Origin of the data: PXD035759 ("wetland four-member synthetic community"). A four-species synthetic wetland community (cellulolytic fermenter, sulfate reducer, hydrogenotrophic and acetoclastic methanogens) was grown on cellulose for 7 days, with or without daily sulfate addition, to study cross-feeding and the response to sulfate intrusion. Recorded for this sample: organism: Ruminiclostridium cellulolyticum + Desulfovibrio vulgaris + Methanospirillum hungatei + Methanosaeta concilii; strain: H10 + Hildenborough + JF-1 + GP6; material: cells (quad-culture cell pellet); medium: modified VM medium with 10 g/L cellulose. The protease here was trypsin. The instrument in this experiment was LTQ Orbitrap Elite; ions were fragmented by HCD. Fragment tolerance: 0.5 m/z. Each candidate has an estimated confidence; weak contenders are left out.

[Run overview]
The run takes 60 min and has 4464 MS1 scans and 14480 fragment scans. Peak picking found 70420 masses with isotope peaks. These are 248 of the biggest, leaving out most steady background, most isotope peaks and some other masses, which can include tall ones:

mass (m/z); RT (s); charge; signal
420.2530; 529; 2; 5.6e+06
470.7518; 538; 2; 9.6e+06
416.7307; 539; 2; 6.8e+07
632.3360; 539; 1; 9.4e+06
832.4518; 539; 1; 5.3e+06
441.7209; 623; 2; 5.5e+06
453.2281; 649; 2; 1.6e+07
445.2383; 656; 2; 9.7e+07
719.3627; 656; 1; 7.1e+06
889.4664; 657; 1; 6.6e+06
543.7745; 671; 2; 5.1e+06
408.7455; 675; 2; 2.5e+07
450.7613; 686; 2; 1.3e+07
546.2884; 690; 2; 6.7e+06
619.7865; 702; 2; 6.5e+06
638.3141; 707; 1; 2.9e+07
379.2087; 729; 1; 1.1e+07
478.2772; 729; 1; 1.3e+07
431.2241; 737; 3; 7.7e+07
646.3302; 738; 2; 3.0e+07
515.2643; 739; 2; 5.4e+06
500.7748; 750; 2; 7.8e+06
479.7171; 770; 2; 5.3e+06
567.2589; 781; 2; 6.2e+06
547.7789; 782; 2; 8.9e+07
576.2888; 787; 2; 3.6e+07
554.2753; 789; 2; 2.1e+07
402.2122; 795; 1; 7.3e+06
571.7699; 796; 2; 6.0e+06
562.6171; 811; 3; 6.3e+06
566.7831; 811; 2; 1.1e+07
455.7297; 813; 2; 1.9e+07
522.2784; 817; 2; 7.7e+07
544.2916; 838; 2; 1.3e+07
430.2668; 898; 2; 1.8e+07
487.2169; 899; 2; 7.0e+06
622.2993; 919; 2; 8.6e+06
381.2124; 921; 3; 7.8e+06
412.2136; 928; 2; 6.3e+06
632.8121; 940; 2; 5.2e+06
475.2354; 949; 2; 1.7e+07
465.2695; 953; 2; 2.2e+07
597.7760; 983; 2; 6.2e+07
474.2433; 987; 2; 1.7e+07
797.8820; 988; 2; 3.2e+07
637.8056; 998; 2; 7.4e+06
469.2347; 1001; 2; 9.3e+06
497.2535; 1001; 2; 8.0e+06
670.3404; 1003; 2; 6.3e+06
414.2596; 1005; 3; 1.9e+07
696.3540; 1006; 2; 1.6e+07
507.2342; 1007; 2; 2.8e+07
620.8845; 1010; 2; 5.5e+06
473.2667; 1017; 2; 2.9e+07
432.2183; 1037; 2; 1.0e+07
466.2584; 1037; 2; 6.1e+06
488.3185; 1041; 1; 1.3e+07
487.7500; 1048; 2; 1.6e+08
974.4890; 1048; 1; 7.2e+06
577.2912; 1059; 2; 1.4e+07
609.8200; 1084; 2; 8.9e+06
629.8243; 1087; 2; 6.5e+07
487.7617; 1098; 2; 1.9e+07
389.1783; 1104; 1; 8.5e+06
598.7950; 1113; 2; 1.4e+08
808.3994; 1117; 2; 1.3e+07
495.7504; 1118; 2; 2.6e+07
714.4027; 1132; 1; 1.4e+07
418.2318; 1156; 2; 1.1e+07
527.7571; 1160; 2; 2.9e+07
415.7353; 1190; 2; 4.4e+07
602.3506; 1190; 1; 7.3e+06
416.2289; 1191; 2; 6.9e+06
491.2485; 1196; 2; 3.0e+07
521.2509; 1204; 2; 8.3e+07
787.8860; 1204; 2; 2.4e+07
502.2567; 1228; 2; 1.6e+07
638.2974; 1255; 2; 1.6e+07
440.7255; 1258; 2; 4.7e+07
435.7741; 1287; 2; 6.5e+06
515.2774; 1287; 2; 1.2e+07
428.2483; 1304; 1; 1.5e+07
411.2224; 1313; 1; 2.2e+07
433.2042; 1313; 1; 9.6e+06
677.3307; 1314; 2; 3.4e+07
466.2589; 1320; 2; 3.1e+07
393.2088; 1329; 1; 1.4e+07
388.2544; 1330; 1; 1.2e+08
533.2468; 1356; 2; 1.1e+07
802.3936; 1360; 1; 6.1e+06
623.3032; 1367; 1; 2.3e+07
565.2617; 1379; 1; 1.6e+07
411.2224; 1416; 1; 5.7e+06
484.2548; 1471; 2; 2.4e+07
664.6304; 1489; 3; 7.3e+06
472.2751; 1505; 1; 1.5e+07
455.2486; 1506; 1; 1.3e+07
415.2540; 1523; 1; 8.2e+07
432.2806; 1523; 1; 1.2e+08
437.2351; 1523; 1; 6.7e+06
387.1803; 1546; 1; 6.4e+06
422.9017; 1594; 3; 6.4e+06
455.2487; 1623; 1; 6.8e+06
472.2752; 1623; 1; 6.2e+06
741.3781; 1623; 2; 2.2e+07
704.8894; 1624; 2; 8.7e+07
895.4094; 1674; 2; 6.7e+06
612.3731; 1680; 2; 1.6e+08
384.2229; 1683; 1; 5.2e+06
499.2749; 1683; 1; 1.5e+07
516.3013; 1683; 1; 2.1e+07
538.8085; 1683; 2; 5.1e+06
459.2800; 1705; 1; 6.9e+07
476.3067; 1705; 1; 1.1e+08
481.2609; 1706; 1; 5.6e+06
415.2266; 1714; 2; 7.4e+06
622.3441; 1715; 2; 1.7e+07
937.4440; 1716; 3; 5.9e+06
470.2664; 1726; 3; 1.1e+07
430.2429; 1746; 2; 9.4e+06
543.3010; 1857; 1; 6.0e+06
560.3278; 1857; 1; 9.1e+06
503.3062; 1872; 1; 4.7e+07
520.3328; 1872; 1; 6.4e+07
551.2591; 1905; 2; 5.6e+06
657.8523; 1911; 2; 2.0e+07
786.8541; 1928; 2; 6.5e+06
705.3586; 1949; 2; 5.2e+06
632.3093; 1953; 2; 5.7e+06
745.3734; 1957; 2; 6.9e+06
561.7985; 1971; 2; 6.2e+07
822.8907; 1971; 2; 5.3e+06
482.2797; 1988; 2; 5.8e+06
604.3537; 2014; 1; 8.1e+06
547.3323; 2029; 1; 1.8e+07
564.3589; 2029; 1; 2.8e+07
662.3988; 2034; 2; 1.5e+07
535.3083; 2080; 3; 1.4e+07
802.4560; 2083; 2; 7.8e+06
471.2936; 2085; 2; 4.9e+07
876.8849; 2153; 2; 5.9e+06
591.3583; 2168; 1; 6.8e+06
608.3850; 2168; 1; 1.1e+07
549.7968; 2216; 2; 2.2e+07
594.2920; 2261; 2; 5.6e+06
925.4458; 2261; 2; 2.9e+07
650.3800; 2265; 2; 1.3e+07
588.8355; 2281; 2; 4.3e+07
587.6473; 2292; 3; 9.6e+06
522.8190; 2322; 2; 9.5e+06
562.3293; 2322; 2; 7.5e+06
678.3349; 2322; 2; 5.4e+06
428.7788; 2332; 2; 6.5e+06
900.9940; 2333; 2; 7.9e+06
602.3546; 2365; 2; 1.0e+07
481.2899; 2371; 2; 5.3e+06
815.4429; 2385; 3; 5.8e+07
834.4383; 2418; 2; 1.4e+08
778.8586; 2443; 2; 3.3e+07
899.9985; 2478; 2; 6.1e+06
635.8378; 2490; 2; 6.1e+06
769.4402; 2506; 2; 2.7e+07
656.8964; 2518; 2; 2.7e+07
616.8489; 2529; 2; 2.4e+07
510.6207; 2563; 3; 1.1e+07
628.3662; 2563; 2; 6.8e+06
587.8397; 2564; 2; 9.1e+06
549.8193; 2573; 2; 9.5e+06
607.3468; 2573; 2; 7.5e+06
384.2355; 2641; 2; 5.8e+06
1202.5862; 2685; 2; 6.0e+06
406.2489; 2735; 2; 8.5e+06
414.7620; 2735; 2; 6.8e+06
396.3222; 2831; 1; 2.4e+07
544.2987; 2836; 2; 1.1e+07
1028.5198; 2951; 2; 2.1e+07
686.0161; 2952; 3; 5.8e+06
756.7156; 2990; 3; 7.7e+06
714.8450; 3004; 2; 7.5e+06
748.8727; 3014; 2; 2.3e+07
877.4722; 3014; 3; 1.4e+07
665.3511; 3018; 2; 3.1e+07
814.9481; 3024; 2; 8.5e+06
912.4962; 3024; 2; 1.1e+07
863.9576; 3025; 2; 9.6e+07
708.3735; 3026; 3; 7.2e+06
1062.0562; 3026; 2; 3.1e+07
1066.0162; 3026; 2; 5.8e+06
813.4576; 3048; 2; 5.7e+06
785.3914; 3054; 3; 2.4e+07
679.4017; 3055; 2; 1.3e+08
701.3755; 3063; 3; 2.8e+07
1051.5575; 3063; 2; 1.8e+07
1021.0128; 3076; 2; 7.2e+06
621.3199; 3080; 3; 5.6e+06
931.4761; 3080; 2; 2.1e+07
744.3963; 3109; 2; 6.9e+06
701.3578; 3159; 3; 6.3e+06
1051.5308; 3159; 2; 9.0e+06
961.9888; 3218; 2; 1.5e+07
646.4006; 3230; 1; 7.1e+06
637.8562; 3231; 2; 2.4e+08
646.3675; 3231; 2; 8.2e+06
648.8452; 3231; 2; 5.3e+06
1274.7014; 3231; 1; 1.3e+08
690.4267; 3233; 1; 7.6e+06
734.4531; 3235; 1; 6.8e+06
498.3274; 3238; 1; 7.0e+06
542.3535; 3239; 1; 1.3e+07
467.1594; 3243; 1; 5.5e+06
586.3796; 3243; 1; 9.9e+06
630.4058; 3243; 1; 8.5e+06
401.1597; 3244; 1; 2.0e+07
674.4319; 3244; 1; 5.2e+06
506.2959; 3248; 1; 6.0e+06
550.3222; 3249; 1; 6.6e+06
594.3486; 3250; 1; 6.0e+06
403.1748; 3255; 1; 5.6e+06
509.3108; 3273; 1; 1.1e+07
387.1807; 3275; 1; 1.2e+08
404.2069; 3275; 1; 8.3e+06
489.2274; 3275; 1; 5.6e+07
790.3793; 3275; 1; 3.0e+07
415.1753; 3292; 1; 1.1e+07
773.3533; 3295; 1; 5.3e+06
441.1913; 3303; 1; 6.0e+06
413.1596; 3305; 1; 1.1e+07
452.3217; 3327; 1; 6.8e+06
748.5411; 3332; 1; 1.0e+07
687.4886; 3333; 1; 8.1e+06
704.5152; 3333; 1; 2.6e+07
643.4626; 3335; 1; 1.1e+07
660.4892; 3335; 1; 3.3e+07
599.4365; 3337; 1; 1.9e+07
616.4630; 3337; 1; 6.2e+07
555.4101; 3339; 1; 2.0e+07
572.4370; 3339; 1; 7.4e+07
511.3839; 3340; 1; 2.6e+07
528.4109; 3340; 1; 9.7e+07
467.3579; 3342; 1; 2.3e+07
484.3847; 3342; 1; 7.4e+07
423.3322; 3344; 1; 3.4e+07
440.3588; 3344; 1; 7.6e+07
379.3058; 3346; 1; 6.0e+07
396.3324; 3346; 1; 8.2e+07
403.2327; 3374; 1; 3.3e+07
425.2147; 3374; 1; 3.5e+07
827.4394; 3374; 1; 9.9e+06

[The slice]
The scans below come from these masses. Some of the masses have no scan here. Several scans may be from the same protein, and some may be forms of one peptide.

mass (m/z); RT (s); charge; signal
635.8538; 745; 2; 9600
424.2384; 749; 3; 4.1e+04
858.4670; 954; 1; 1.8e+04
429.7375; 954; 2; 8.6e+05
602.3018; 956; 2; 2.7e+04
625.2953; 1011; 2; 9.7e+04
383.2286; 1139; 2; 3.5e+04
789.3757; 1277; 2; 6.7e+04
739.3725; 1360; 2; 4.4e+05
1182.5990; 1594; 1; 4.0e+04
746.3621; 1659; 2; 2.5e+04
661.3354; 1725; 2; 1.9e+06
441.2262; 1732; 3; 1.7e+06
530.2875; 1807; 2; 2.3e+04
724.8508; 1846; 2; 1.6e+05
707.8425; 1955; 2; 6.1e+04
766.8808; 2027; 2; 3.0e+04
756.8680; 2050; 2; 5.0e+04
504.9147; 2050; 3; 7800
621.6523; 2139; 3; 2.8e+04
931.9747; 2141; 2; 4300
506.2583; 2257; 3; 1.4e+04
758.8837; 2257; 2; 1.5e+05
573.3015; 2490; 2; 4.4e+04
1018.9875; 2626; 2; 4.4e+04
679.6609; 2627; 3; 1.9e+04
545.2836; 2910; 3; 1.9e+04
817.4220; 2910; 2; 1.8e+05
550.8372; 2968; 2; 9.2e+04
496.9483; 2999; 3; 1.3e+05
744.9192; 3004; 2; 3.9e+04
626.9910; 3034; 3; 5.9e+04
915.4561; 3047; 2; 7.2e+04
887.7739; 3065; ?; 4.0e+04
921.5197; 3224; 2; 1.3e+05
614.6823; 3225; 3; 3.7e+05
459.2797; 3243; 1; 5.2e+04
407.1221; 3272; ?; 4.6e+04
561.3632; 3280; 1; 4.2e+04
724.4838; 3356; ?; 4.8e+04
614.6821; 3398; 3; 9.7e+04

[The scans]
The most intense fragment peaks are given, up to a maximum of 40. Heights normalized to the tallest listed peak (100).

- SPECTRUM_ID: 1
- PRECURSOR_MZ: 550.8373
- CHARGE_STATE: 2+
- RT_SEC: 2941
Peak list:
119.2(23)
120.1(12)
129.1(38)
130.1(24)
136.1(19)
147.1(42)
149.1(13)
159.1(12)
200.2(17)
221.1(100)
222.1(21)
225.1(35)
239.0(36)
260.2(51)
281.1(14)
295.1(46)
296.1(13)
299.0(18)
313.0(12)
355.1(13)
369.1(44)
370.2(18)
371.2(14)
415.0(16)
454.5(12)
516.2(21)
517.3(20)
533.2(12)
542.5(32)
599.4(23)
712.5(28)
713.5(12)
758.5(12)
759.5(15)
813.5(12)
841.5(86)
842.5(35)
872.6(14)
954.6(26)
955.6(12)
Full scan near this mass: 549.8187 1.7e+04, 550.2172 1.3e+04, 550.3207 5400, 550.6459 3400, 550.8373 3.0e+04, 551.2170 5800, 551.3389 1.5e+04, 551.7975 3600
Ranking: {"DILKENKLK": "90%"}
From: Cobalamin B12-binding domain protein (Ccel_2387, B8I5I4)
Interpreted peaks: y1-H2O 129.1, y1 147.1, y2 260.2, b5 599.4, y6 759.5, a7 813.5, b7 841.5, b7 iso1 842.5, y7 872.6, b8 954.6, b8 iso1 955.6

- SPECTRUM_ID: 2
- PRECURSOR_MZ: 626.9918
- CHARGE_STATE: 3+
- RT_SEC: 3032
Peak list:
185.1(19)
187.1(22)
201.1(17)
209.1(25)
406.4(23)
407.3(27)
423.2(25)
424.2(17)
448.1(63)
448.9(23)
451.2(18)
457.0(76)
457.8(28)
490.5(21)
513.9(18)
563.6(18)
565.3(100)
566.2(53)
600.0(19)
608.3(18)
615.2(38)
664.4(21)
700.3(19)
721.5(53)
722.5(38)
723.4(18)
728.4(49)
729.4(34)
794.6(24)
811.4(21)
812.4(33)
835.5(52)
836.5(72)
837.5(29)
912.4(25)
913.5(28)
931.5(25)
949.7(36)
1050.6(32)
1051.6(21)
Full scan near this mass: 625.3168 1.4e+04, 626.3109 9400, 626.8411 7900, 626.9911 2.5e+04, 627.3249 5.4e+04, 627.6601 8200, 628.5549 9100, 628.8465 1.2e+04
Ranking: none found

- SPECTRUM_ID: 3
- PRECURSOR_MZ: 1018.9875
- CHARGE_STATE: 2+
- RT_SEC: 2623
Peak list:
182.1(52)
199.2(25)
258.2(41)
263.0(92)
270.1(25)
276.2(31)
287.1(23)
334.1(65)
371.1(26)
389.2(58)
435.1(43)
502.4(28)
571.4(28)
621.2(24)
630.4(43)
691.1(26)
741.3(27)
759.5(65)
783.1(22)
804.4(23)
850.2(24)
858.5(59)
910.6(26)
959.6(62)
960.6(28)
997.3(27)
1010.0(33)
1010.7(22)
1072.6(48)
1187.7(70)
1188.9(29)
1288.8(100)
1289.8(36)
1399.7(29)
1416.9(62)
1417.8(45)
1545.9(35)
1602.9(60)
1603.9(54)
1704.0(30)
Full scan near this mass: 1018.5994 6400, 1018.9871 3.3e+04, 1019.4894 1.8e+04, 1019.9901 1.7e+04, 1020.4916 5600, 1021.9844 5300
Ranking: {"DM[+15.9949]ATGEQTDLTVEQIIEK": "99%"}
From: Histidine--tRNA ligase (hisS, B8I3F2)
Interpreted peaks: y2-H2O 258.2, b2 263.0, y2 276.2, b3 334.1, y3 389.2, b4 435.1, y4 502.4, b6 621.2, y5 630.4, y6 759.5, b8 850.2, y7 858.5, y8 959.6, y8 iso1 960.6, p-H2O(2+) 1010.0, y9 1072.6, y10 1187.7, y10 iso1 1188.9, y11 1288.8, y11 iso1 1289.8, y12-NH3 1399.7, y12 1416.9, y12 iso1 1417.8, y13 1545.9, y14 1602.9, y14 iso1 1603.9, y15 1704.0

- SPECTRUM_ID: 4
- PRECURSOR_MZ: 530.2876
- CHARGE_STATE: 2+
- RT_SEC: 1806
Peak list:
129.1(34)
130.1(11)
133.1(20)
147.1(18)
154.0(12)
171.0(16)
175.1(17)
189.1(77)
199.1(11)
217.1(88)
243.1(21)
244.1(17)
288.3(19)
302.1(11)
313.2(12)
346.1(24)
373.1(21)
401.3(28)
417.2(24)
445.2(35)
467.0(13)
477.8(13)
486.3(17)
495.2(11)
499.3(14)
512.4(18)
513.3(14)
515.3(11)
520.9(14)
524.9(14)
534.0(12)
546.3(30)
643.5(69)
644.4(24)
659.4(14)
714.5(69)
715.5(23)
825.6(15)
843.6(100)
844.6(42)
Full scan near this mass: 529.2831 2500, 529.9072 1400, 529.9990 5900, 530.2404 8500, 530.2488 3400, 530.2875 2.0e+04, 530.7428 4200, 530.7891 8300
Ranking: {"SEEAIEILR": "99%"}
From: Prefoldin subunit alpha (pfdA, F4BZG4, Methanothrix soehngenii)
Interpreted peaks: y1 175.1, a2 189.1, b2-H2O 199.1, b2 217.1, y2 288.3, b3 346.1, y3 401.3, b4 417.2, y4-H2O or b5-H2O 512.4, y5 643.5, y5 iso1 644.4, b6 659.4, y6 714.5, y6 iso1 715.5, y7-H2O 825.6, y7 843.6, y7 iso1 844.6

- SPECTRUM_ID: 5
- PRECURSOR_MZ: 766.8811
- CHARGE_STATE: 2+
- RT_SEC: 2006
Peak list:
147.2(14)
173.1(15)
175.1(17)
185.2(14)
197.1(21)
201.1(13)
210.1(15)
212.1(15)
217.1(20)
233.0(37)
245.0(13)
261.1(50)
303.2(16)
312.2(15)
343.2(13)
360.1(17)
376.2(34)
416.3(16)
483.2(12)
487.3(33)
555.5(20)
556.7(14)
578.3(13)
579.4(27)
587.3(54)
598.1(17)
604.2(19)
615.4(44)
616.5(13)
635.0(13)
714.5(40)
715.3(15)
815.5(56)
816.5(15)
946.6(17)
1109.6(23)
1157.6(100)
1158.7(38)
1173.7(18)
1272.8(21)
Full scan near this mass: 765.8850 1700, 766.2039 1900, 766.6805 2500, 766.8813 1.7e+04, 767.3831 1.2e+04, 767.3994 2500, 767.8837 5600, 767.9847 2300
Ranking: {"M[+15.9949]LDPNMTVQALQR": "98%"}
From: Phenylalanine--tRNA ligase beta subunit (pheT, B8I1X1)
Interpreted peaks: y1 175.1, a2 233.0, b2 261.1, y2 303.2, b3 376.2, y3 416.3, y4 487.3, y10(2+) 579.4, b5 587.3, y5 615.4, y5 iso1 616.5, y6 714.5, y6 iso1 715.3, y7 815.5, y7 iso1 816.5, y8 946.6, y10 1157.6, y10 iso1 1158.7, y11 1272.8

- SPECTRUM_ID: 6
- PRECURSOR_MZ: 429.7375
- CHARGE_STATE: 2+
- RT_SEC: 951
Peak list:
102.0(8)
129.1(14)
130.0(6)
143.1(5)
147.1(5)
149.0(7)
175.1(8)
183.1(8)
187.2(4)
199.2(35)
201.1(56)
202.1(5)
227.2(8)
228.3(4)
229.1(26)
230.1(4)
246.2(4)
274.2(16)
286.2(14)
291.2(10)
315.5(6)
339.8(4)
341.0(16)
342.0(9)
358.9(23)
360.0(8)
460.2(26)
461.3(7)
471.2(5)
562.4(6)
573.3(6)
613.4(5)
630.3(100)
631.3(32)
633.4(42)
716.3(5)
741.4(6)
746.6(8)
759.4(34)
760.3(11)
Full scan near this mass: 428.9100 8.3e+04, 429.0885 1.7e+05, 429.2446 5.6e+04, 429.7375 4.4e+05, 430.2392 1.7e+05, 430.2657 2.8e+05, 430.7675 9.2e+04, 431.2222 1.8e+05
Ranking: {"VEGIGEVR": "99%"}
From: DNA integrity scanning protein DisA (disA, B8I5Q6)
Interpreted peaks: y1 175.1, a2 201.1, b2 229.1, y2 274.2, b3 286.2, y4 460.2, y4 iso1 461.3, y5 573.3, y6-NH3 613.4, y6 630.3, y6 iso1 631.3, y7-H2O 741.4, y7 759.4, y7 iso1 760.3

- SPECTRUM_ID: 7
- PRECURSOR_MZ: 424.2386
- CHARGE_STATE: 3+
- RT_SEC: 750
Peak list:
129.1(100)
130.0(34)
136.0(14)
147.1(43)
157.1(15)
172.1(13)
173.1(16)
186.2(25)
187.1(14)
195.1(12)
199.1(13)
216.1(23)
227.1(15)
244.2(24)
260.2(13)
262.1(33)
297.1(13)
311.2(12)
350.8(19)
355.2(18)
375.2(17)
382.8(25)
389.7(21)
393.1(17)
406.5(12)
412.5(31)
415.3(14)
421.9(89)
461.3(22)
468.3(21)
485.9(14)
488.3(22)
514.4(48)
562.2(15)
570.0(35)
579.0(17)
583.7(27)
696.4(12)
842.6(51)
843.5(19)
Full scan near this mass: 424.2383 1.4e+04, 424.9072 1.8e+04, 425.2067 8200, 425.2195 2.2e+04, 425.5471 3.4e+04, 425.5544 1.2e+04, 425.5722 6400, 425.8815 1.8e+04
Ranking: {"NEGKPEKIIDK": "99%"}
From: Elongation factor Ts (tsf, B8I6D3)
Interpreted peaks: y1-H2O 129.1, y1 147.1, a2 216.1, b2-NH3 227.1, b2 or y2-H2O 244.2, y2 262.1, y3 375.2, y7(2+) 421.9, y8(2+) 485.9, y4 488.3, y9(2+) 514.4, y10(2+) 579.0, y7 842.6, y7 iso1 843.5

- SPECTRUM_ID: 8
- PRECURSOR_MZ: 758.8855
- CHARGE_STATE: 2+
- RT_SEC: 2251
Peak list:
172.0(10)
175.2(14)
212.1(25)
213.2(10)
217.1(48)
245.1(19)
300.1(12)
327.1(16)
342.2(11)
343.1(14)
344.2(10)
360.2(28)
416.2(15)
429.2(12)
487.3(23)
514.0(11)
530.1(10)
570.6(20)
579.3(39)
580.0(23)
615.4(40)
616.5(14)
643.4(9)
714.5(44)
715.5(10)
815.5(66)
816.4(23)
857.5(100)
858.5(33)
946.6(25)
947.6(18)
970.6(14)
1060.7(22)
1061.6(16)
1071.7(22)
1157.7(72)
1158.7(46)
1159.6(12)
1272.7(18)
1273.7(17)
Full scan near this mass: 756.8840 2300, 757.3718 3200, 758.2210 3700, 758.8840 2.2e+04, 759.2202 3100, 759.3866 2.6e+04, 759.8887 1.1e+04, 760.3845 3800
Relative to scan 5, this peptide measures about 15.99 Da lighter. The peaks in common include scan 5's y4, y5, y6, y7, y8, y10, y10(2+) and y11. Shifted by that mass: scan 5's b2 to 245.1, b3 to 360.2.
Ranking: {"MLDPNMTVQALQR": "99%"}
From: Phenylalanine--tRNA ligase beta subunit (pheT, B8I1X1)
Interpreted peaks: y1 175.2, a2 217.1, b2 245.1, b3-H2O 342.2, b3-NH3 343.1, b3 360.2, a4 429.2, y4 487.3, y10(2+) 579.3, y5 615.4, y5 iso1 616.5, y6 714.5, y6 iso1 715.5, y7 815.5, y7 iso1 816.4, y8 946.6, y8 iso1 947.6, y9 1060.7, y9 iso1 1061.6, y10 1157.7, y10 iso1 1158.7, y11 1272.7, y11 iso1 1273.7

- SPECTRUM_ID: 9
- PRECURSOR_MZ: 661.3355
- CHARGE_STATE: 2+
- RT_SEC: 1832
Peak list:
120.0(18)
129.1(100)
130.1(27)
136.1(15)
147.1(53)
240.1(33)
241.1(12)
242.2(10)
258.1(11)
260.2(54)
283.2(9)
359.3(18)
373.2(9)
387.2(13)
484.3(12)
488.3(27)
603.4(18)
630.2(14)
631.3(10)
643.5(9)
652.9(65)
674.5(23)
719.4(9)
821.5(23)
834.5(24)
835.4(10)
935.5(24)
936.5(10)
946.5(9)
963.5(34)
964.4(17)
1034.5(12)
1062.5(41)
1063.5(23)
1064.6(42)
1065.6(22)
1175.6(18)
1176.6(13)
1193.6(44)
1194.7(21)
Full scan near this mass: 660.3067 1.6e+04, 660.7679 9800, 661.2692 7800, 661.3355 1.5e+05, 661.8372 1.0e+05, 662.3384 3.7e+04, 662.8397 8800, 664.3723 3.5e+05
Ranking: {"KEENFADEVLK": "99%"}
From: Elongation factor Ts (tsf, B8I6D3)
Interpreted peaks: immonium F 120.0, y1-H2O 129.1, y1 147.1, b2-H2O 240.1, b2 258.1, y2 260.2, y3 359.3, b3 387.2, b4-NH3 484.3, y4 488.3, y5 603.4, y6 674.5, b6 719.4, y7 821.5, b7 834.5, b7 iso1 835.4, y8 935.5, y8 iso1 936.5, b8-NH3 946.5, b8 963.5, b8 iso1 964.4, a9 1034.5, b9 1062.5, b9 iso1 1063.5, y9 1064.6, y9 iso1 1065.6, b10 1175.6, y10 1193.6, y10 iso1 1194.7

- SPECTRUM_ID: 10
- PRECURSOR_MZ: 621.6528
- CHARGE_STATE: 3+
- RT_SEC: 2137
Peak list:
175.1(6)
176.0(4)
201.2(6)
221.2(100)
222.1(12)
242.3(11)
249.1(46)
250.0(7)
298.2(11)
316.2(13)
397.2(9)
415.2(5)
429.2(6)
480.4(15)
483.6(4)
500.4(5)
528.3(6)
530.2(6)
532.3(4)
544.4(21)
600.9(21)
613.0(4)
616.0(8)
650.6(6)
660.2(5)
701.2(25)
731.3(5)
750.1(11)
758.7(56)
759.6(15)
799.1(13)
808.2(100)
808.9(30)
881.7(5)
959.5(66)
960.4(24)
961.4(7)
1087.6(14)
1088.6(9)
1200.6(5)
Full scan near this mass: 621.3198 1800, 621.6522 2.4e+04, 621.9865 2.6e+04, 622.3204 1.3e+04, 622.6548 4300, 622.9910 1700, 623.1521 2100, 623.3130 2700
Ranking: {"TFVDTVIKPMAQQNDR": "99%"}
From: Acyl-CoA dehydrogenase domain protein (Ccel_0988, B8I990)
Interpreted peaks: y1 175.1, a2 221.2, b2 249.1, y8(2+) 480.4, y4 532.3, y9(2+) 544.4, y10(2+) 600.9, p-H2O(3+) 616.0, y11(2+) 650.6, y5 660.2, y12(2+) 701.2, y6 731.3, y13(2+) 758.7, y14-H2O(2+) 799.1, y14(2+) 808.2, y15(2+) 881.7, y8 959.5, y8 iso1 960.4, y9 1087.6, y9 iso1 1088.6, y10 1200.6

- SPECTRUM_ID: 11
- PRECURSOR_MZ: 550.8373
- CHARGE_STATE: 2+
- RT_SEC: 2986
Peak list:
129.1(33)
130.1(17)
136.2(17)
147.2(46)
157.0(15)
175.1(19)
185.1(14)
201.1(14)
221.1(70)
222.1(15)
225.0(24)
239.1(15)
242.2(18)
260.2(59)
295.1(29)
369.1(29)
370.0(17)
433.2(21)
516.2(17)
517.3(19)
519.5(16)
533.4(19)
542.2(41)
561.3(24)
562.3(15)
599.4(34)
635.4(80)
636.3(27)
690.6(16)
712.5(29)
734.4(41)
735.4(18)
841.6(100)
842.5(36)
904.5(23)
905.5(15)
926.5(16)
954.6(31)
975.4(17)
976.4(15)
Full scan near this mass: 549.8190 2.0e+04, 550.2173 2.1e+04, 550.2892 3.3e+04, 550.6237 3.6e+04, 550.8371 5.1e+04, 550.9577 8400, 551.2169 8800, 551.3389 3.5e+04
Ranking: {"DILKENKLK": "30%", "another sequence or form": "70%"}
From: Cobalamin B12-binding domain protein (Ccel_2387, B8I5I4), if the peptide is right
Interpreted peaks: y1-H2O 129.1, y1 147.2, a2 201.1, y2-H2O 242.2, y2 260.2, p-H2O(2+) 542.2, b5 599.4, b7 841.6, b7 iso1 842.5, b8 954.6

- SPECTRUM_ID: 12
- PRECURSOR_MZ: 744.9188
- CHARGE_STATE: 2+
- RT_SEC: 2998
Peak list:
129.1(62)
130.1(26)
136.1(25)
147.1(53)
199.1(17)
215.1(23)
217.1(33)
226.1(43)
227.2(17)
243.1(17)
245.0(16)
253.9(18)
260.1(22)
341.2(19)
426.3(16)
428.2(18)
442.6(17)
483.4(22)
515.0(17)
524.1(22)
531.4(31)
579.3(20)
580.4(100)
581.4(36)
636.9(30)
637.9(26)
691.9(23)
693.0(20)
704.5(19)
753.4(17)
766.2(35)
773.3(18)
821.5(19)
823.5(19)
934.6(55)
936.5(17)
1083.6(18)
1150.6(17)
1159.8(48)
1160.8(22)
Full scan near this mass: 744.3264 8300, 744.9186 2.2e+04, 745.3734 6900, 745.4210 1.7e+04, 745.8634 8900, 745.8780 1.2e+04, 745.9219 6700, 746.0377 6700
Ranking: {"TDLPKLEIGDFIK": "99%"}
From: Large ribosomal subunit protein bL19 (rplS, B8I7T6)
Interpreted peaks: y1-H2O 129.1, y1 147.1, b2-H2O 199.1, b2 217.1, y2-NH3 243.1, y2 260.1, y5 579.3, y10(2+) 580.4, y11(2+) 636.9, y7 821.5, y8 934.6, y10 1159.8, y10 iso1 1160.8

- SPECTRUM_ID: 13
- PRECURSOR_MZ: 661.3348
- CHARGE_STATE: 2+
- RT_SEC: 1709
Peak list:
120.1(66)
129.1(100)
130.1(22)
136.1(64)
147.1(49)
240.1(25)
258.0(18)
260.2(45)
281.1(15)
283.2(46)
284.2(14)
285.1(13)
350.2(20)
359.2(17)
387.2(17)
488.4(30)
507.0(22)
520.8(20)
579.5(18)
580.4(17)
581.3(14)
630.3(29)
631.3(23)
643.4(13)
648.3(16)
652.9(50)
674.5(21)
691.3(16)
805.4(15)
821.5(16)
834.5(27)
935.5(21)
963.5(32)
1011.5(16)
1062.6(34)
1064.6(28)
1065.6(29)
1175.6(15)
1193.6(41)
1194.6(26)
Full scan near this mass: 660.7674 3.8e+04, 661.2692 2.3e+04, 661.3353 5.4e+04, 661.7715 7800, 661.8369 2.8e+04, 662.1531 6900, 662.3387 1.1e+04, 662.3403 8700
Same precursor as scan 9, but 2 min earlier. The peaks in common include scan 9's y1, y2, y4, y6, y7, y8, y9 and y10.
Ranking: {"KEENFADEVLK": "99%"}
From: Elongation factor Ts (tsf, B8I6D3)
Interpreted peaks: immonium F 120.1, y1-H2O 129.1, y1 147.1, b2-H2O 240.1, y2 260.2, a3 or y3 359.2, b3 387.2, y4 488.4, b5-H2O 630.3, b5 648.3, y6 674.5, y7 821.5, b7 834.5, y8 935.5, b8 963.5, b9 1062.6, y9 1064.6, b10 1175.6, y10 1193.6, y10 iso1 1194.6

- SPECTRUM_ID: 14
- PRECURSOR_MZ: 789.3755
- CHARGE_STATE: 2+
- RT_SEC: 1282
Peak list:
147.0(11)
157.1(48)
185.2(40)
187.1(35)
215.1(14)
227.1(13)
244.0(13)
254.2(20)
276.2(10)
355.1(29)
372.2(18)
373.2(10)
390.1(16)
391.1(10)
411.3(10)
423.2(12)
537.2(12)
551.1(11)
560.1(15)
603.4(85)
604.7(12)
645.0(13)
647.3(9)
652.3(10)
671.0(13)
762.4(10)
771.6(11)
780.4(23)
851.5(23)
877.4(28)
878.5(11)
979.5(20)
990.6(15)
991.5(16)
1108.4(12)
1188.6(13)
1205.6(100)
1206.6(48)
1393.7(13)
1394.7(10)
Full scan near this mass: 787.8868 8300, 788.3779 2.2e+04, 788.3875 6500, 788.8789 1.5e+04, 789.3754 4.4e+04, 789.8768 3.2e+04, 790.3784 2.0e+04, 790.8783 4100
Ranking: {"AISTPEQANENFEK": "99%"}
From: Primosome, DnaD subunit (Ccel_0042, B8I3V3)
Interpreted peaks: a2 157.1, b2 185.2, b3-H2O 254.2, y2 276.2, b4-H2O 355.1, y3 423.2, y4 537.2, y10(2+) 603.4, y11-H2O(2+) 645.0, y6-H2O 762.4, y7 851.5, y8 979.5, y9 1108.4, y10-NH3 1188.6, y10 1205.6, y10 iso1 1206.6, y12 1393.7, y12 iso1 1394.7

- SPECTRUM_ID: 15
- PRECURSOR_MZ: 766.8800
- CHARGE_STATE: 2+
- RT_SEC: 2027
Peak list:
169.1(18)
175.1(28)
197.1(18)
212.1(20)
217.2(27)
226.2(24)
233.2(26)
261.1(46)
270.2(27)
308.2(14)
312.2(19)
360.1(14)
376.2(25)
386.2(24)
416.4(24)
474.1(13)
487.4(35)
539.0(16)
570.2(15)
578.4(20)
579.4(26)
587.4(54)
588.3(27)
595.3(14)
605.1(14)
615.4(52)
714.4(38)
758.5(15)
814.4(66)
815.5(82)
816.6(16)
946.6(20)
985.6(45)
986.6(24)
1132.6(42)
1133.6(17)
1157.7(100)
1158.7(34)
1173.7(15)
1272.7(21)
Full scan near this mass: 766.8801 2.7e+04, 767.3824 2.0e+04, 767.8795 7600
Same precursor as scan 5 and at about the same time. The peaks in common include scan 5's y4, y5, y6, y7, y8, y10, y10(2+) and y11.
Ranking: {"M[+15.9949]LDPNMTVQALQR": "99%"}
From: Phenylalanine--tRNA ligase beta subunit (pheT, B8I1X1)
Interpreted peaks: y1 175.1, a2 233.2, b2 261.1, b3 376.2, y3 416.4, y8(2+) 474.1, y4 487.4, y10(2+) 579.4, b5 587.4, b5 iso1 588.3, y5 615.4, y6 714.4, y7 815.5, y7 iso1 816.6, y8 946.6, y10 1157.7, y10 iso1 1158.7, y11 1272.7

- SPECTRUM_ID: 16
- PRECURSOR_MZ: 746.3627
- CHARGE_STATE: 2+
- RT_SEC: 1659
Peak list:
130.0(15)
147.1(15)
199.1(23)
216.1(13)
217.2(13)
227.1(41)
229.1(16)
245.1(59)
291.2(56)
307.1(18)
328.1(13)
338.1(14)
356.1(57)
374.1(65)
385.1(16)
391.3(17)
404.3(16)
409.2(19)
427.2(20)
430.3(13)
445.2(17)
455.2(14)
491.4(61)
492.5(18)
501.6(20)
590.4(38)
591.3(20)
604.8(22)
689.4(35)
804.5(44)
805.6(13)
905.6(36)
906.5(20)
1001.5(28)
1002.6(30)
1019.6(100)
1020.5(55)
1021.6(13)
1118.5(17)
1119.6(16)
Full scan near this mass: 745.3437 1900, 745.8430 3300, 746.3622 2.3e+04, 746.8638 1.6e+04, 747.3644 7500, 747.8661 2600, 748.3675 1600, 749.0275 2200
Ranking: {"EDEVNTDVVSIGSK": "99%"}
From: Transcription elongation factor GreA (greA, B8I5W3)
Interpreted peaks: y1 147.1, y2-H2O 216.1, a2 or y2-NH3 217.2, b2-H2O 227.1, b2 245.1, y3 291.2, b3-H2O 356.1, b3 374.1, y4 404.3, a4 445.2, b4-H2O 455.2, y5 491.4, y5 iso1 492.5, y6 590.4, y7 689.4, y8 804.5, y8 iso1 805.6, y9 905.6, y9 iso1 906.5, b9 1001.5, y10 1019.6, y10 iso1 1020.5, y11 1118.5, y11 iso1 1119.6

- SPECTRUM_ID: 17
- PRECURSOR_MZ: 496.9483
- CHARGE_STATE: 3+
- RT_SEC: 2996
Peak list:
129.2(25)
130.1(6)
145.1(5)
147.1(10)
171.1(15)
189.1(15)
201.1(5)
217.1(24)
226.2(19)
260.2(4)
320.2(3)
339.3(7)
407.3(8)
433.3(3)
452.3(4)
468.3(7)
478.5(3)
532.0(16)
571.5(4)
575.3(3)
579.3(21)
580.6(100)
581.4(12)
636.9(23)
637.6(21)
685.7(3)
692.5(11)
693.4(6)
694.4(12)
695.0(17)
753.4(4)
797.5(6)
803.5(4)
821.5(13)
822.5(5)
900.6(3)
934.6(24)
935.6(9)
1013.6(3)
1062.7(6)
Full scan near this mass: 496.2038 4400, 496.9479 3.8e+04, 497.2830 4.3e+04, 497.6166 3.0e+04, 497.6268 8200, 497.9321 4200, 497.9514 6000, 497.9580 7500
Same neutral mass as scan 12, in a different charge state and at about the same time. Shared peaks include scan 12's b2, y1, y2, y5, y7, y8, y10(2+) and y11(2+).
Ranking: {"TDLPKLEIGDFIK": "99%"}
From: Large ribosomal subunit protein bL19 (rplS, B8I7T6)
Interpreted peaks: y1-H2O 129.2, y1 147.1, a2 189.1, b2 217.1, y2 260.2, y3 407.3, y9(2+) 532.0, y10-H2O(2+) 571.5, y5 579.3, y10(2+) 580.6, y11(2+) 636.9, y6 692.5, y6 iso1 693.4, y12(2+) 694.4, b7 797.5, y7-H2O 803.5, y7 821.5, y7 iso1 822.5, y8 934.6, y8 iso1 935.6, y9 1062.7

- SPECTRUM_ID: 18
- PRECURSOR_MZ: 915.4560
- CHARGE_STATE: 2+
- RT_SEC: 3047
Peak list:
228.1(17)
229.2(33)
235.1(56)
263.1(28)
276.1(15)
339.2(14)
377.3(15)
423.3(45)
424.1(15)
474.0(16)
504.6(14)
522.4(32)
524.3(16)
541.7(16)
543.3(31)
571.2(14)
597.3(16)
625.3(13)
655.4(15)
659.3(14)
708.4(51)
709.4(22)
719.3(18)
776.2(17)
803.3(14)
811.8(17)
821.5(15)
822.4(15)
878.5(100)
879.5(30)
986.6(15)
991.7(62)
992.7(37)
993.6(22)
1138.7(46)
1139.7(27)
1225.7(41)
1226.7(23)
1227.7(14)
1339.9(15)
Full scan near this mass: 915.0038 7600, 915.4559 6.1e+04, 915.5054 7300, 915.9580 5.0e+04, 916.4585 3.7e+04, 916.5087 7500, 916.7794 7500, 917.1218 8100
Ranking: {"VYNNNSFLGLGEVFEK": "99%"}
From: tRNA pseudouridine synthase B (truB, B8I6F0)
Interpreted peaks: a2 235.1, b2 263.1, y2 276.1, b3 377.3, y3 423.3, y3 iso1 424.1, y4 522.4, y6 708.4, y6 iso1 709.4, y7 821.5, b7-NH3 822.4, y8 878.5, y8 iso1 879.5, y9 991.7, y9 iso1 992.7, y10 1138.7, y10 iso1 1139.7, y11 1225.7, y11 iso1 1226.7, y12 1339.9

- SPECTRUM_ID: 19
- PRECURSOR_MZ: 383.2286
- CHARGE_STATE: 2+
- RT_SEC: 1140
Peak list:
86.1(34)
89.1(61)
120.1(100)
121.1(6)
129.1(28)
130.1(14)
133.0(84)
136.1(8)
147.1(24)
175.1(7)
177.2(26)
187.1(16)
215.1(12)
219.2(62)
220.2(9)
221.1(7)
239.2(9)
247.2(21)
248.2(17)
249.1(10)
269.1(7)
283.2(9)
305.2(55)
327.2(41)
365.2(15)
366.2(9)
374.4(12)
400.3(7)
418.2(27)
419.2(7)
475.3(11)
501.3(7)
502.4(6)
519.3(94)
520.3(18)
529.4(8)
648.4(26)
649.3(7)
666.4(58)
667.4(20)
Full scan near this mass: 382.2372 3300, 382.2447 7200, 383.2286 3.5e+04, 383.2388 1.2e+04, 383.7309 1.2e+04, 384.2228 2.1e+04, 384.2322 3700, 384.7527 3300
Ranking: {"VFTLGTK": "99%"}
From: Tetratricopeptide TPR_2 (Ccel_1448, B8I1X6)
Interpreted peaks: immonium L/I 86.1, immonium F 120.1, y1-H2O 129.1, y1 147.1, a2 219.2, b2 247.2, y2 248.2, y3 305.2, p-H2O(2+) 374.4, y4-H2O 400.3, y4 418.2, y4 iso1 419.2, y5-H2O 501.3, y5 519.3, y5 iso1 520.3, y6-H2O 648.4, y6 666.4, y6 iso1 667.4

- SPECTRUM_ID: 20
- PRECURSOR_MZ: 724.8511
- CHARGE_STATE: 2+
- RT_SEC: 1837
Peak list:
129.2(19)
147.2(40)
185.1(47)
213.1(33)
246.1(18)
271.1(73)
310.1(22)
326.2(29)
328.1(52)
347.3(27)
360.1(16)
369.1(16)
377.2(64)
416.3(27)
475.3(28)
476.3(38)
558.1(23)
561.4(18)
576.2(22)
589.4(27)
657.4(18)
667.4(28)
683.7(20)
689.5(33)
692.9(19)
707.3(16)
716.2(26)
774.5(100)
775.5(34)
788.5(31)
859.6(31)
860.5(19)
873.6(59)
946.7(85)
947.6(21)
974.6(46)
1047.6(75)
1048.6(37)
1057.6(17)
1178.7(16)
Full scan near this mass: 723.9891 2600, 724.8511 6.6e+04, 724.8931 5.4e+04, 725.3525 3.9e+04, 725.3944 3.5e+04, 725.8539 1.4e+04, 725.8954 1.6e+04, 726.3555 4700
Ranking: {"DPDM[+15.9949]TVGQLVTEK": "99%"}
From: Elongation factor Ts (tsf, B8I6D3)
Interpreted peaks: y1-H2O 129.2, y1 147.2, a2 185.1, b2 213.1, b3-H2O 310.1, b3 328.1, y3-NH3 360.1, y3 377.2, b4 475.3, y4 476.3, b5-H2O 558.1, y10(2+) 561.4, b5 576.2, y5 589.4, y12(2+) 667.4, p-H2O(2+) 716.2, y7 774.5, y7 iso1 775.5, y8 873.6, y9 974.6

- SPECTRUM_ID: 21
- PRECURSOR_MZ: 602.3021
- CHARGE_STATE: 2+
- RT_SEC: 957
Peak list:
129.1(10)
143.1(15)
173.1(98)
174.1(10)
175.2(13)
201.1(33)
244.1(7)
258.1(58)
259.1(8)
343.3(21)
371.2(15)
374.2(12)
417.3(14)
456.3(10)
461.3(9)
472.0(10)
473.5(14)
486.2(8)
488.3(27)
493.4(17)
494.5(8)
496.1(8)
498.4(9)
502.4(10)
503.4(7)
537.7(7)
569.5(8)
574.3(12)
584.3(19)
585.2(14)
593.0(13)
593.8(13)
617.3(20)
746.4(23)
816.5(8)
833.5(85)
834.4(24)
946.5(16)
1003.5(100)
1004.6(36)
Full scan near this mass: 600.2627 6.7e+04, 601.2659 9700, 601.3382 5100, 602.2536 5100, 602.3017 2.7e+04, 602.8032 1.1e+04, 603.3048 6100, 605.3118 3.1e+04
Ranking: {"SIGLSEENAQR": "99%"}
From: Histidine--tRNA ligase (hisS, B8I3F2)
Interpreted peaks: a2 173.1, y1 175.2, b2 201.1, b3 258.1, a4 343.3, b4 371.2, y3 374.2, y7(2+) 417.3, y4 488.3, y9-H2O(2+) 493.4, y9(2+) 502.4, y5 617.3, y6 746.4, y7 833.5, y7 iso1 834.4, y8 946.5, y9 1003.5, y9 iso1 1004.6

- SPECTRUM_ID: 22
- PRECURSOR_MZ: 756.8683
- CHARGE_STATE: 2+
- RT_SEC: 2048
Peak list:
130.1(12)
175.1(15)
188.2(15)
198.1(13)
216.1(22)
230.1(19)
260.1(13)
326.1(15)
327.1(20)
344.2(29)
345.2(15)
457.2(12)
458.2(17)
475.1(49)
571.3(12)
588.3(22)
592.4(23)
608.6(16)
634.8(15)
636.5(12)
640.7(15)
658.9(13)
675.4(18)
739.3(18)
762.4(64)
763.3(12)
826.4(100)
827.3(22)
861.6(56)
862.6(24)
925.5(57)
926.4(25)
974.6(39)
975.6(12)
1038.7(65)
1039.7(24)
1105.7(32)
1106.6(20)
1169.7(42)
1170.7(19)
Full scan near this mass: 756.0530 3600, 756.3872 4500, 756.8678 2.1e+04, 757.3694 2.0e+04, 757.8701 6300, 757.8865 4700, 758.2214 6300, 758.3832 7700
Ranking: {"NTQMLVSM[+15.9949]GFNVR": "99%"}
From: Methyltransferase type 11 (Ccel_1044, B8I9E6)
Interpreted peaks: y1 175.1, a2 188.2, b2-H2O 198.1, b2 216.1, b3-H2O 326.1, b3-NH3 327.1, b3 344.2, b4-H2O 457.2, b4-NH3 458.2, b4 475.1, b5-NH3 571.3, b5 588.3, y5 592.4, y6 739.3, y7 826.4, y7 iso1 827.3, y8 925.5, y8 iso1 926.4, y9 1038.7, y9 iso1 1039.7, y10 1169.7, y10 iso1 1170.7

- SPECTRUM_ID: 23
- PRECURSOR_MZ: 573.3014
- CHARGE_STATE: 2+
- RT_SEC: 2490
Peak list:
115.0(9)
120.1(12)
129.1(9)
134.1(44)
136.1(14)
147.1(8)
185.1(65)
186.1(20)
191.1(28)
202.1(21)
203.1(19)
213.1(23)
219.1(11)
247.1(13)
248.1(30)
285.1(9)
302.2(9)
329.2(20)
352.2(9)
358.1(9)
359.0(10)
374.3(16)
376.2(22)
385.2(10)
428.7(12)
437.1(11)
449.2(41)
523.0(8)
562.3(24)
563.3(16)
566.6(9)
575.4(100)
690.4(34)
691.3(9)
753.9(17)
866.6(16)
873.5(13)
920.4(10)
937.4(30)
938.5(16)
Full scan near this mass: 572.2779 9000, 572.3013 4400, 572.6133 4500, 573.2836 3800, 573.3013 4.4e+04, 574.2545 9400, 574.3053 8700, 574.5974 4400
Ranking: no peptide assigned

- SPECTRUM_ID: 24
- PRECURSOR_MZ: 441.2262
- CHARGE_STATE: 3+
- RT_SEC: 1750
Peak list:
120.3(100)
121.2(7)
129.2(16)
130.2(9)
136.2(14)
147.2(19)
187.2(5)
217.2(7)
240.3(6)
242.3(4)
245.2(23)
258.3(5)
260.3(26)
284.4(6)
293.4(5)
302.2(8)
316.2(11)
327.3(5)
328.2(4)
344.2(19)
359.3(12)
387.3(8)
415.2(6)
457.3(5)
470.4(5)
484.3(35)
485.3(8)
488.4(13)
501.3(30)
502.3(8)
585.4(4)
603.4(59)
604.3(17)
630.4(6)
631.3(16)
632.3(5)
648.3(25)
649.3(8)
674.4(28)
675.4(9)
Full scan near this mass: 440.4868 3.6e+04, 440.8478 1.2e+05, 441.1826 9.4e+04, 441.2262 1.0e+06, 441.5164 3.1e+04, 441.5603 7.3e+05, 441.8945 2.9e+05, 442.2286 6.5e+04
Same neutral mass as scan 9, in a different charge state. Recurring here: that scan's b2, b3, y1, y2, y3, y4, y5 and y6.
Ranking: {"KEENFADEVLK": "99%"}
From: Elongation factor Ts (tsf, B8I6D3)
Interpreted peaks: immonium F 120.3, y1-H2O 129.2, y1 147.2, b2-H2O 240.3, y2-H2O 242.3, b2 258.3, y2 260.3, y5(2+) 302.2, y3 359.3, b3 387.3, y4-H2O 470.4, b4-NH3 484.3, b4-NH3 iso1 485.3, y4 488.4, b4 501.3, b4 iso1 502.3, y5-H2O 585.4, y5 603.4, y5 iso1 604.3, b5-H2O 630.4, b5-NH3 631.3, b5-NH3 iso1 632.3, b5 648.3, b5 iso1 649.3, y6 674.4, y6 iso1 675.4

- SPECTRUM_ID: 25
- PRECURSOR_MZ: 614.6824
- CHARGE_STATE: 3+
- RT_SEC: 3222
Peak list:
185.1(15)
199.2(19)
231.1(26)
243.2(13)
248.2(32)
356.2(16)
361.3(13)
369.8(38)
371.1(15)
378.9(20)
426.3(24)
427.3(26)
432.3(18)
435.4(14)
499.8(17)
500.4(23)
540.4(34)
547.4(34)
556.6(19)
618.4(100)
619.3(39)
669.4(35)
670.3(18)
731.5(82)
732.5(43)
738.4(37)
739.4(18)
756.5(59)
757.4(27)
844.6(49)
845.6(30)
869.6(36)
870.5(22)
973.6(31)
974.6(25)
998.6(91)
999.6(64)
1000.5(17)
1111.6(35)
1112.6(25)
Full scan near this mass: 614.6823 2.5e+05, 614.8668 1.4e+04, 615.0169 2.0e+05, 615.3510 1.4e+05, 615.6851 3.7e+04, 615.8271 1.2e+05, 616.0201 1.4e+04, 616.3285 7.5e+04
Ranking: {"RAQAIESLELIADAITK": "99%"}
From: Transcriptional regulator, MarR family (Ccel_1609, B8I2G8)
Interpreted peaks: y2-NH3 231.1, y2 248.2, b3 356.2, y3 361.3, b7(2+) 378.9, b8-H2O(2+) 426.3, b4 427.3, y4 432.3, b8(2+) 435.4, b9(2+) 499.8, b5 540.4, y5 547.4, b10(2+) 556.6, y6 618.4, y6 iso1 619.3, b6 669.4, b6 iso1 670.3, y7 731.5, y7 iso1 732.5, b7-H2O 738.4, b7 756.5, b7 iso1 757.4, y8 844.6, y8 iso1 845.6, b8 869.6, b8 iso1 870.5, y9 973.6, b9 998.6, b9 iso1 999.6, b10 1111.6, b10 iso1 1112.6

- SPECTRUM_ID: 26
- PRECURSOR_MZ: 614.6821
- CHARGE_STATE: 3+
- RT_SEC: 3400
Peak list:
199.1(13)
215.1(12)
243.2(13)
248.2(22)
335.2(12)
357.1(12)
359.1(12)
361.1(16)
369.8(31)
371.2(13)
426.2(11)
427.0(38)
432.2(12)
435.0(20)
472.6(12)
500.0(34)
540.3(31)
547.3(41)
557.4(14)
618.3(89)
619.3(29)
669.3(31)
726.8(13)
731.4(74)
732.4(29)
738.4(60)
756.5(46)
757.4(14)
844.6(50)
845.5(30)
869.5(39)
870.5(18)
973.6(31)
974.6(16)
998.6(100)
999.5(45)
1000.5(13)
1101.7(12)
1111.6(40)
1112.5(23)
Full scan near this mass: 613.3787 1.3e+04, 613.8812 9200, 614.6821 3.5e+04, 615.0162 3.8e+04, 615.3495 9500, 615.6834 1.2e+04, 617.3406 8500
The same precursor as scan 25, but 3 min later. Recurring here: scan 25's y2, y3, y4, y5, y6, y7, y8 and y9.
Ranking: {"RAQAIESLELIADAITK": "99%"}
From: Transcriptional regulator, MarR family (Ccel_1609, B8I2G8)
Interpreted peaks: y2 248.2, b6(2+) 335.2, y3 361.1, y4 432.2, b9(2+) 500.0, b5 540.3, y5 547.3, y6 618.3, y6 iso1 619.3, b6 669.3, y7 731.4, y7 iso1 732.4, b7-H2O 738.4, b7 756.5, b7 iso1 757.4, y8 844.6, y8 iso1 845.5, b8 869.5, b8 iso1 870.5, y9 973.6, y9 iso1 974.6, b9 998.6, b9 iso1 999.5, b10 1111.6, b10 iso1 1112.5

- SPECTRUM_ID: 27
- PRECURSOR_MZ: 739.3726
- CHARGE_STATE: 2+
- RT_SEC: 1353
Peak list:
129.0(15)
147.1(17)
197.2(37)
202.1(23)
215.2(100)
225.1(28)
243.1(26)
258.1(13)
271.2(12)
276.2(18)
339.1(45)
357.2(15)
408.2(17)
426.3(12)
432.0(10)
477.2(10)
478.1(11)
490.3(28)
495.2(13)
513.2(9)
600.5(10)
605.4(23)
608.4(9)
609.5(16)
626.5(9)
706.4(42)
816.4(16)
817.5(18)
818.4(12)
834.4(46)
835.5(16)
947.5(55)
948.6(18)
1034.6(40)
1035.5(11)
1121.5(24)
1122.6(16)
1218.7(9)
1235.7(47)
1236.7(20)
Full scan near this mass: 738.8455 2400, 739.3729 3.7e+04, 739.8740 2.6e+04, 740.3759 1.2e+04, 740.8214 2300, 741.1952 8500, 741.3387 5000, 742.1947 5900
Ranking: {"EINSSLQTDTIEK": "99%"}
From: DUF4157 domain-containing protein (Ccel_2761, B8I7J2)
Interpreted peaks: y1 147.1, a2 215.2, b2-H2O 225.1, b2 243.1, y2-H2O 258.1, y2 276.2, b3-H2O 339.1, b3 357.2, b4-H2O 426.3, y4 490.3, b5-H2O 513.2, y5 605.4, y11-H2O(2+) 609.5, b6-H2O 626.5, y6 706.4, y7-H2O 816.4, y7-NH3 817.5, y7-NH3 iso1 818.4, y7 834.4, y7 iso1 835.5, y8 947.5, y8 iso1 948.6, y9 1034.6, y9 iso1 1035.5, y10 1121.5, y10 iso1 1122.6, y11 1235.7, y11 iso1 1236.7

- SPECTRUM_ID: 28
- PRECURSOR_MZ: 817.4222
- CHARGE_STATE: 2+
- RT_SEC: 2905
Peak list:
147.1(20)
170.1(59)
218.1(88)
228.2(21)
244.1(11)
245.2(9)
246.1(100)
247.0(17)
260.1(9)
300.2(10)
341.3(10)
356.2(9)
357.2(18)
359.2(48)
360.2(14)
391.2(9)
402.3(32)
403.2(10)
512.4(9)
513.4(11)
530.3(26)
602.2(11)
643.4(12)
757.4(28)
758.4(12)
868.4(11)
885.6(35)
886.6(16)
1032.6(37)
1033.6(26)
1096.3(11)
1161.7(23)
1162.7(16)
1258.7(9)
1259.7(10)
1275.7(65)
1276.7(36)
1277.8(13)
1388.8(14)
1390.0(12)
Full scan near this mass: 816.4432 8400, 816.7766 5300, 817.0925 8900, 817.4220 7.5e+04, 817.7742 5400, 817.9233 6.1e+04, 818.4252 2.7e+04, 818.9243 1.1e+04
Ranking: {"NMINEFQNLQGVVK": "99%"}
From: DNA integrity scanning protein DisA (disA, B8I5Q6)
Interpreted peaks: y1 147.1, a2 218.1, y2-H2O or b2-H2O 228.2, b2 246.1, b3-H2O 341.3, b3 359.2, b3 iso1 360.2, y4 402.3, y4 iso1 403.2, y5-H2O 512.4, y5-NH3 513.4, y5 530.3, b5 602.2, y6 643.4, y7 757.4, y7 iso1 758.4, y8 885.6, y8 iso1 886.6, y9 1032.6, y9 iso1 1033.6, y10 1161.7, y10 iso1 1162.7, y11-NH3 1258.7, y11 1275.7, y11 iso1 1276.7, y12 1388.8, y12 iso1 1390.0

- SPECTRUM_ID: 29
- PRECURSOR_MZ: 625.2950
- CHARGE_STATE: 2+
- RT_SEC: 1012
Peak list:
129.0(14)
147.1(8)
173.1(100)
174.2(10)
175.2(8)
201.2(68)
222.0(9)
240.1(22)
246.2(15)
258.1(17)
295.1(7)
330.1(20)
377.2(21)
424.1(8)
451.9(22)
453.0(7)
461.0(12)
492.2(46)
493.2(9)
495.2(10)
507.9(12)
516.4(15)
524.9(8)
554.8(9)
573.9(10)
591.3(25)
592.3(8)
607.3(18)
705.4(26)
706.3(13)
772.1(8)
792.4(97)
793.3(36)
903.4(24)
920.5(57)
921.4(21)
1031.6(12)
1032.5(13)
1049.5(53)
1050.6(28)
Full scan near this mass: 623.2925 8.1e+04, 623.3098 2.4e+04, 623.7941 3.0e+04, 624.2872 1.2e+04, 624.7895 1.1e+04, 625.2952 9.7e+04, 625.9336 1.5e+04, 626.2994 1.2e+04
Ranking: {"SLEQSNVDMAR": "99%"}
From: Flagellar hook protein FlgE (DVU_0307, Q72FA7, Nitratidesulfovibrio vulgaris)
Interpreted peaks: a2 173.1, b2 201.2, y2 246.2, b3 330.1, y3 377.2, y8-H2O(2+) 451.9, y8(2+) 461.0, y4 492.2, y4 iso1 493.2, y9-H2O(2+) 516.4, y5 591.3, y5 iso1 592.3, y6 705.4, y6 iso1 706.3, y7 792.4, y7 iso1 793.3, y8-NH3 903.4, y8 920.5, y8 iso1 921.4, y9-H2O 1031.6, y9-NH3 1032.5, y9 1049.5, y9 iso1 1050.6

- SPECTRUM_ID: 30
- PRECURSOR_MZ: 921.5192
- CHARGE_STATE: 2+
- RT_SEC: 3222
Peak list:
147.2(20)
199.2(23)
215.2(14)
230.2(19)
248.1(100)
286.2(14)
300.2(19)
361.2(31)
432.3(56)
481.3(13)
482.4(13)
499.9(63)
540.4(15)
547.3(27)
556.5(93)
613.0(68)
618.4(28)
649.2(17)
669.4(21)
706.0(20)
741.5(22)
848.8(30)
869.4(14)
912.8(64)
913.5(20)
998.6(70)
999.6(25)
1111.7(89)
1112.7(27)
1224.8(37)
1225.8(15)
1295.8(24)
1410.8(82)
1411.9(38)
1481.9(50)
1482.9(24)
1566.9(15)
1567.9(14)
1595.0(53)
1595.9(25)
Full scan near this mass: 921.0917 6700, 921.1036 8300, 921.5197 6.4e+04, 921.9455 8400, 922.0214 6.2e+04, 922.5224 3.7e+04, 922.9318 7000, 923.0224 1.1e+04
Same neutral mass as scan 26, in a different charge state, but 3 min earlier. The peaks in common include scan 26's b9, b9(2+), b10, y2, y3, y4, y5 and y6.
Ranking: {"RAQAIESLELIADAITK": "99%"}
From: Transcriptional regulator, MarR family (Ccel_1609, B8I2G8)
Interpreted peaks: y1 147.2, y2-H2O 230.2, y2 248.1, y3 361.2, y4 432.3, b9(2+) 499.9, b5 540.4, y5 547.3, b10(2+) 556.5, b11(2+) 613.0, y6 618.4, b6 669.4, b13(2+) 706.0, b14(2+) 741.5, b16(2+) 848.8, p-H2O(2+) 912.8, b9 998.6, b9 iso1 999.6, b10 1111.7, b10 iso1 1112.7, b11 1224.8, b11 iso1 1225.8, b12 1295.8, b13 1410.8, b13 iso1 1411.9, b14 1481.9, b14 iso1 1482.9, a15 1566.9, b15 1595.0, b15 iso1 1595.9

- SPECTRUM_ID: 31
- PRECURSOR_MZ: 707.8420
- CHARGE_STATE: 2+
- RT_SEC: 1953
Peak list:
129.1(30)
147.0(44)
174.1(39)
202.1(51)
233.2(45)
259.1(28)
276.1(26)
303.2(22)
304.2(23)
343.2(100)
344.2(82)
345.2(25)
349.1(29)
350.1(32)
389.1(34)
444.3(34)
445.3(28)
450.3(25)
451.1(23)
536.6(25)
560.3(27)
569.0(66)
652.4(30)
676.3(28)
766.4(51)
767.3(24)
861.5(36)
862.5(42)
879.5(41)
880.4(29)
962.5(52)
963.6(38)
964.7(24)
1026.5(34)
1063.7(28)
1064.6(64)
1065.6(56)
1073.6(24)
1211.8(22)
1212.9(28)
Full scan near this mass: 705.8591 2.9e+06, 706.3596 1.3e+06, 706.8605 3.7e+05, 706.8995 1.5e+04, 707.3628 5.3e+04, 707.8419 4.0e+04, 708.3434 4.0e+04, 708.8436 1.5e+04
Ranking: {"IFQM[+15.9949]LNSDFQR": "99%"}
From: Transcriptional regulator, XRE family (Ccel_3115, B8I080)
Interpreted peaks: a2 233.2, y2 303.2, y3 450.3, y5 652.4, y6 766.4, y6 iso1 767.3, y7 879.5, y7 iso1 880.4, y8 1026.5

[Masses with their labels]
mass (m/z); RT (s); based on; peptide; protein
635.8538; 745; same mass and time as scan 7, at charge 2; NEGKPEKIIDK; tsf
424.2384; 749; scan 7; NEGKPEKIIDK; tsf
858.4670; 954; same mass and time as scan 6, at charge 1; VEGIGEVR; disA
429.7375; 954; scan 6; VEGIGEVR; disA
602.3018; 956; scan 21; SIGLSEENAQR; hisS
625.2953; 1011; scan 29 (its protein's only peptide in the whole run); SLEQSNVDMAR; Flagellar hook protein FlgE (Q72FA7) (rests on one peptide)
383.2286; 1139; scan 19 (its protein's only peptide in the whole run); VFTLGTK; Tetratricopeptide TPR_2 (B8I1X6) (rests on one peptide)
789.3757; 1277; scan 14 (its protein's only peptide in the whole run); AISTPEQANENFEK; Primosome, DnaD subunit (B8I3V3) (rests on one peptide)
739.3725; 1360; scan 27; EINSSLQTDTIEK; DUF4157 domain-containing protein (B8I7J2)
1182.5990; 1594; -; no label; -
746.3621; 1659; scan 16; EDEVNTDVVSIGSK; greA
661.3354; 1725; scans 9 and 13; KEENFADEVLK; tsf
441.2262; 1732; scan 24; KEENFADEVLK; tsf
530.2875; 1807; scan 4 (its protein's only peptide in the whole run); SEEAIEILR; pfdA (rests on one peptide)
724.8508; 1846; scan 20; DPDM[+15.9949]TVGQLVTEK; tsf
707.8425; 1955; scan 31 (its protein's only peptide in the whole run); IFQM[+15.9949]LNSDFQR; Transcriptional regulator, XRE family (B8I080) (rests on one peptide)
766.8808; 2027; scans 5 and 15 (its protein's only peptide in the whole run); M[+15.9949]LDPNMTVQALQR; pheT (rests on one peptide)
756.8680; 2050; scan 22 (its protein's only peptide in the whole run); NTQMLVSM[+15.9949]GFNVR; Methyltransferase type 11 (B8I9E6) (rests on one peptide)
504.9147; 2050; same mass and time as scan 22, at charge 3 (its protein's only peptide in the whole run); NTQMLVSM[+15.9949]GFNVR; Methyltransferase type 11 (B8I9E6) (rests on one peptide)
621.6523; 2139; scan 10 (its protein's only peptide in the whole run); TFVDTVIKPMAQQNDR; Acyl-CoA dehydrogenase domain protein (B8I990) (rests on one peptide)
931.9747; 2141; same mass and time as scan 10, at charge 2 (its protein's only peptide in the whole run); TFVDTVIKPMAQQNDR; Acyl-CoA dehydrogenase domain protein (B8I990) (rests on one peptide)
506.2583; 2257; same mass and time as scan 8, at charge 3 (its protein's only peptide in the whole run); MLDPNMTVQALQR; pheT (rests on one peptide)
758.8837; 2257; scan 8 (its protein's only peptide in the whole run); MLDPNMTVQALQR; pheT (rests on one peptide)
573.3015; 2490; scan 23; no label; -
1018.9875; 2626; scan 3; DM[+15.9949]ATGEQTDLTVEQIIEK; hisS
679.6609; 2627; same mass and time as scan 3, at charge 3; DM[+15.9949]ATGEQTDLTVEQIIEK; hisS
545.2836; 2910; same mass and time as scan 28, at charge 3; NMINEFQNLQGVVK; disA
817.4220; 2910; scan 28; NMINEFQNLQGVVK; disA
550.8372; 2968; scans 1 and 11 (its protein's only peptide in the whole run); DILKENKLK; Cobalamin B12-binding domain protein (B8I5I4) (rests on one peptide)
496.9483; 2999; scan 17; TDLPKLEIGDFIK; rplS
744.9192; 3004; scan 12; TDLPKLEIGDFIK; rplS
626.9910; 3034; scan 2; no label; -
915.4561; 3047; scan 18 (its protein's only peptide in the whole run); VYNNNSFLGLGEVFEK; truB (rests on one peptide)
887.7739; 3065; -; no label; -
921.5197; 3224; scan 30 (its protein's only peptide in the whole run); RAQAIESLELIADAITK; Transcriptional regulator, MarR family (B8I2G8) (rests on one peptide)
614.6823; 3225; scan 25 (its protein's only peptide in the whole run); RAQAIESLELIADAITK; Transcriptional regulator, MarR family (B8I2G8) (rests on one peptide)
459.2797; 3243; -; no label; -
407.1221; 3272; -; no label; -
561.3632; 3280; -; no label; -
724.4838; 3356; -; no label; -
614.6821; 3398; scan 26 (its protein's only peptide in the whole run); RAQAIESLELIADAITK; Transcriptional regulator, MarR family (B8I2G8) (rests on one peptide)

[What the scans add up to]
- Scans 3 and 21: 2 peptides of Histidine--tRNA ligase (hisS, B8I3F2). These scans cover residues 207-217 and 418-435 of its 442 residues.
- Scans 6 and 28: 2 peptides of DNA integrity scanning protein DisA (disA, B8I5Q6). These scans cover residues 309-322 and 331-338 of its 361 residues.
- Scans 7, 9, 13, 20 and 24: 3 peptides of Elongation factor Ts (tsf, B8I6D3). These scans cover residues 131-141, 164-176 and 201-211 of its 215 residues.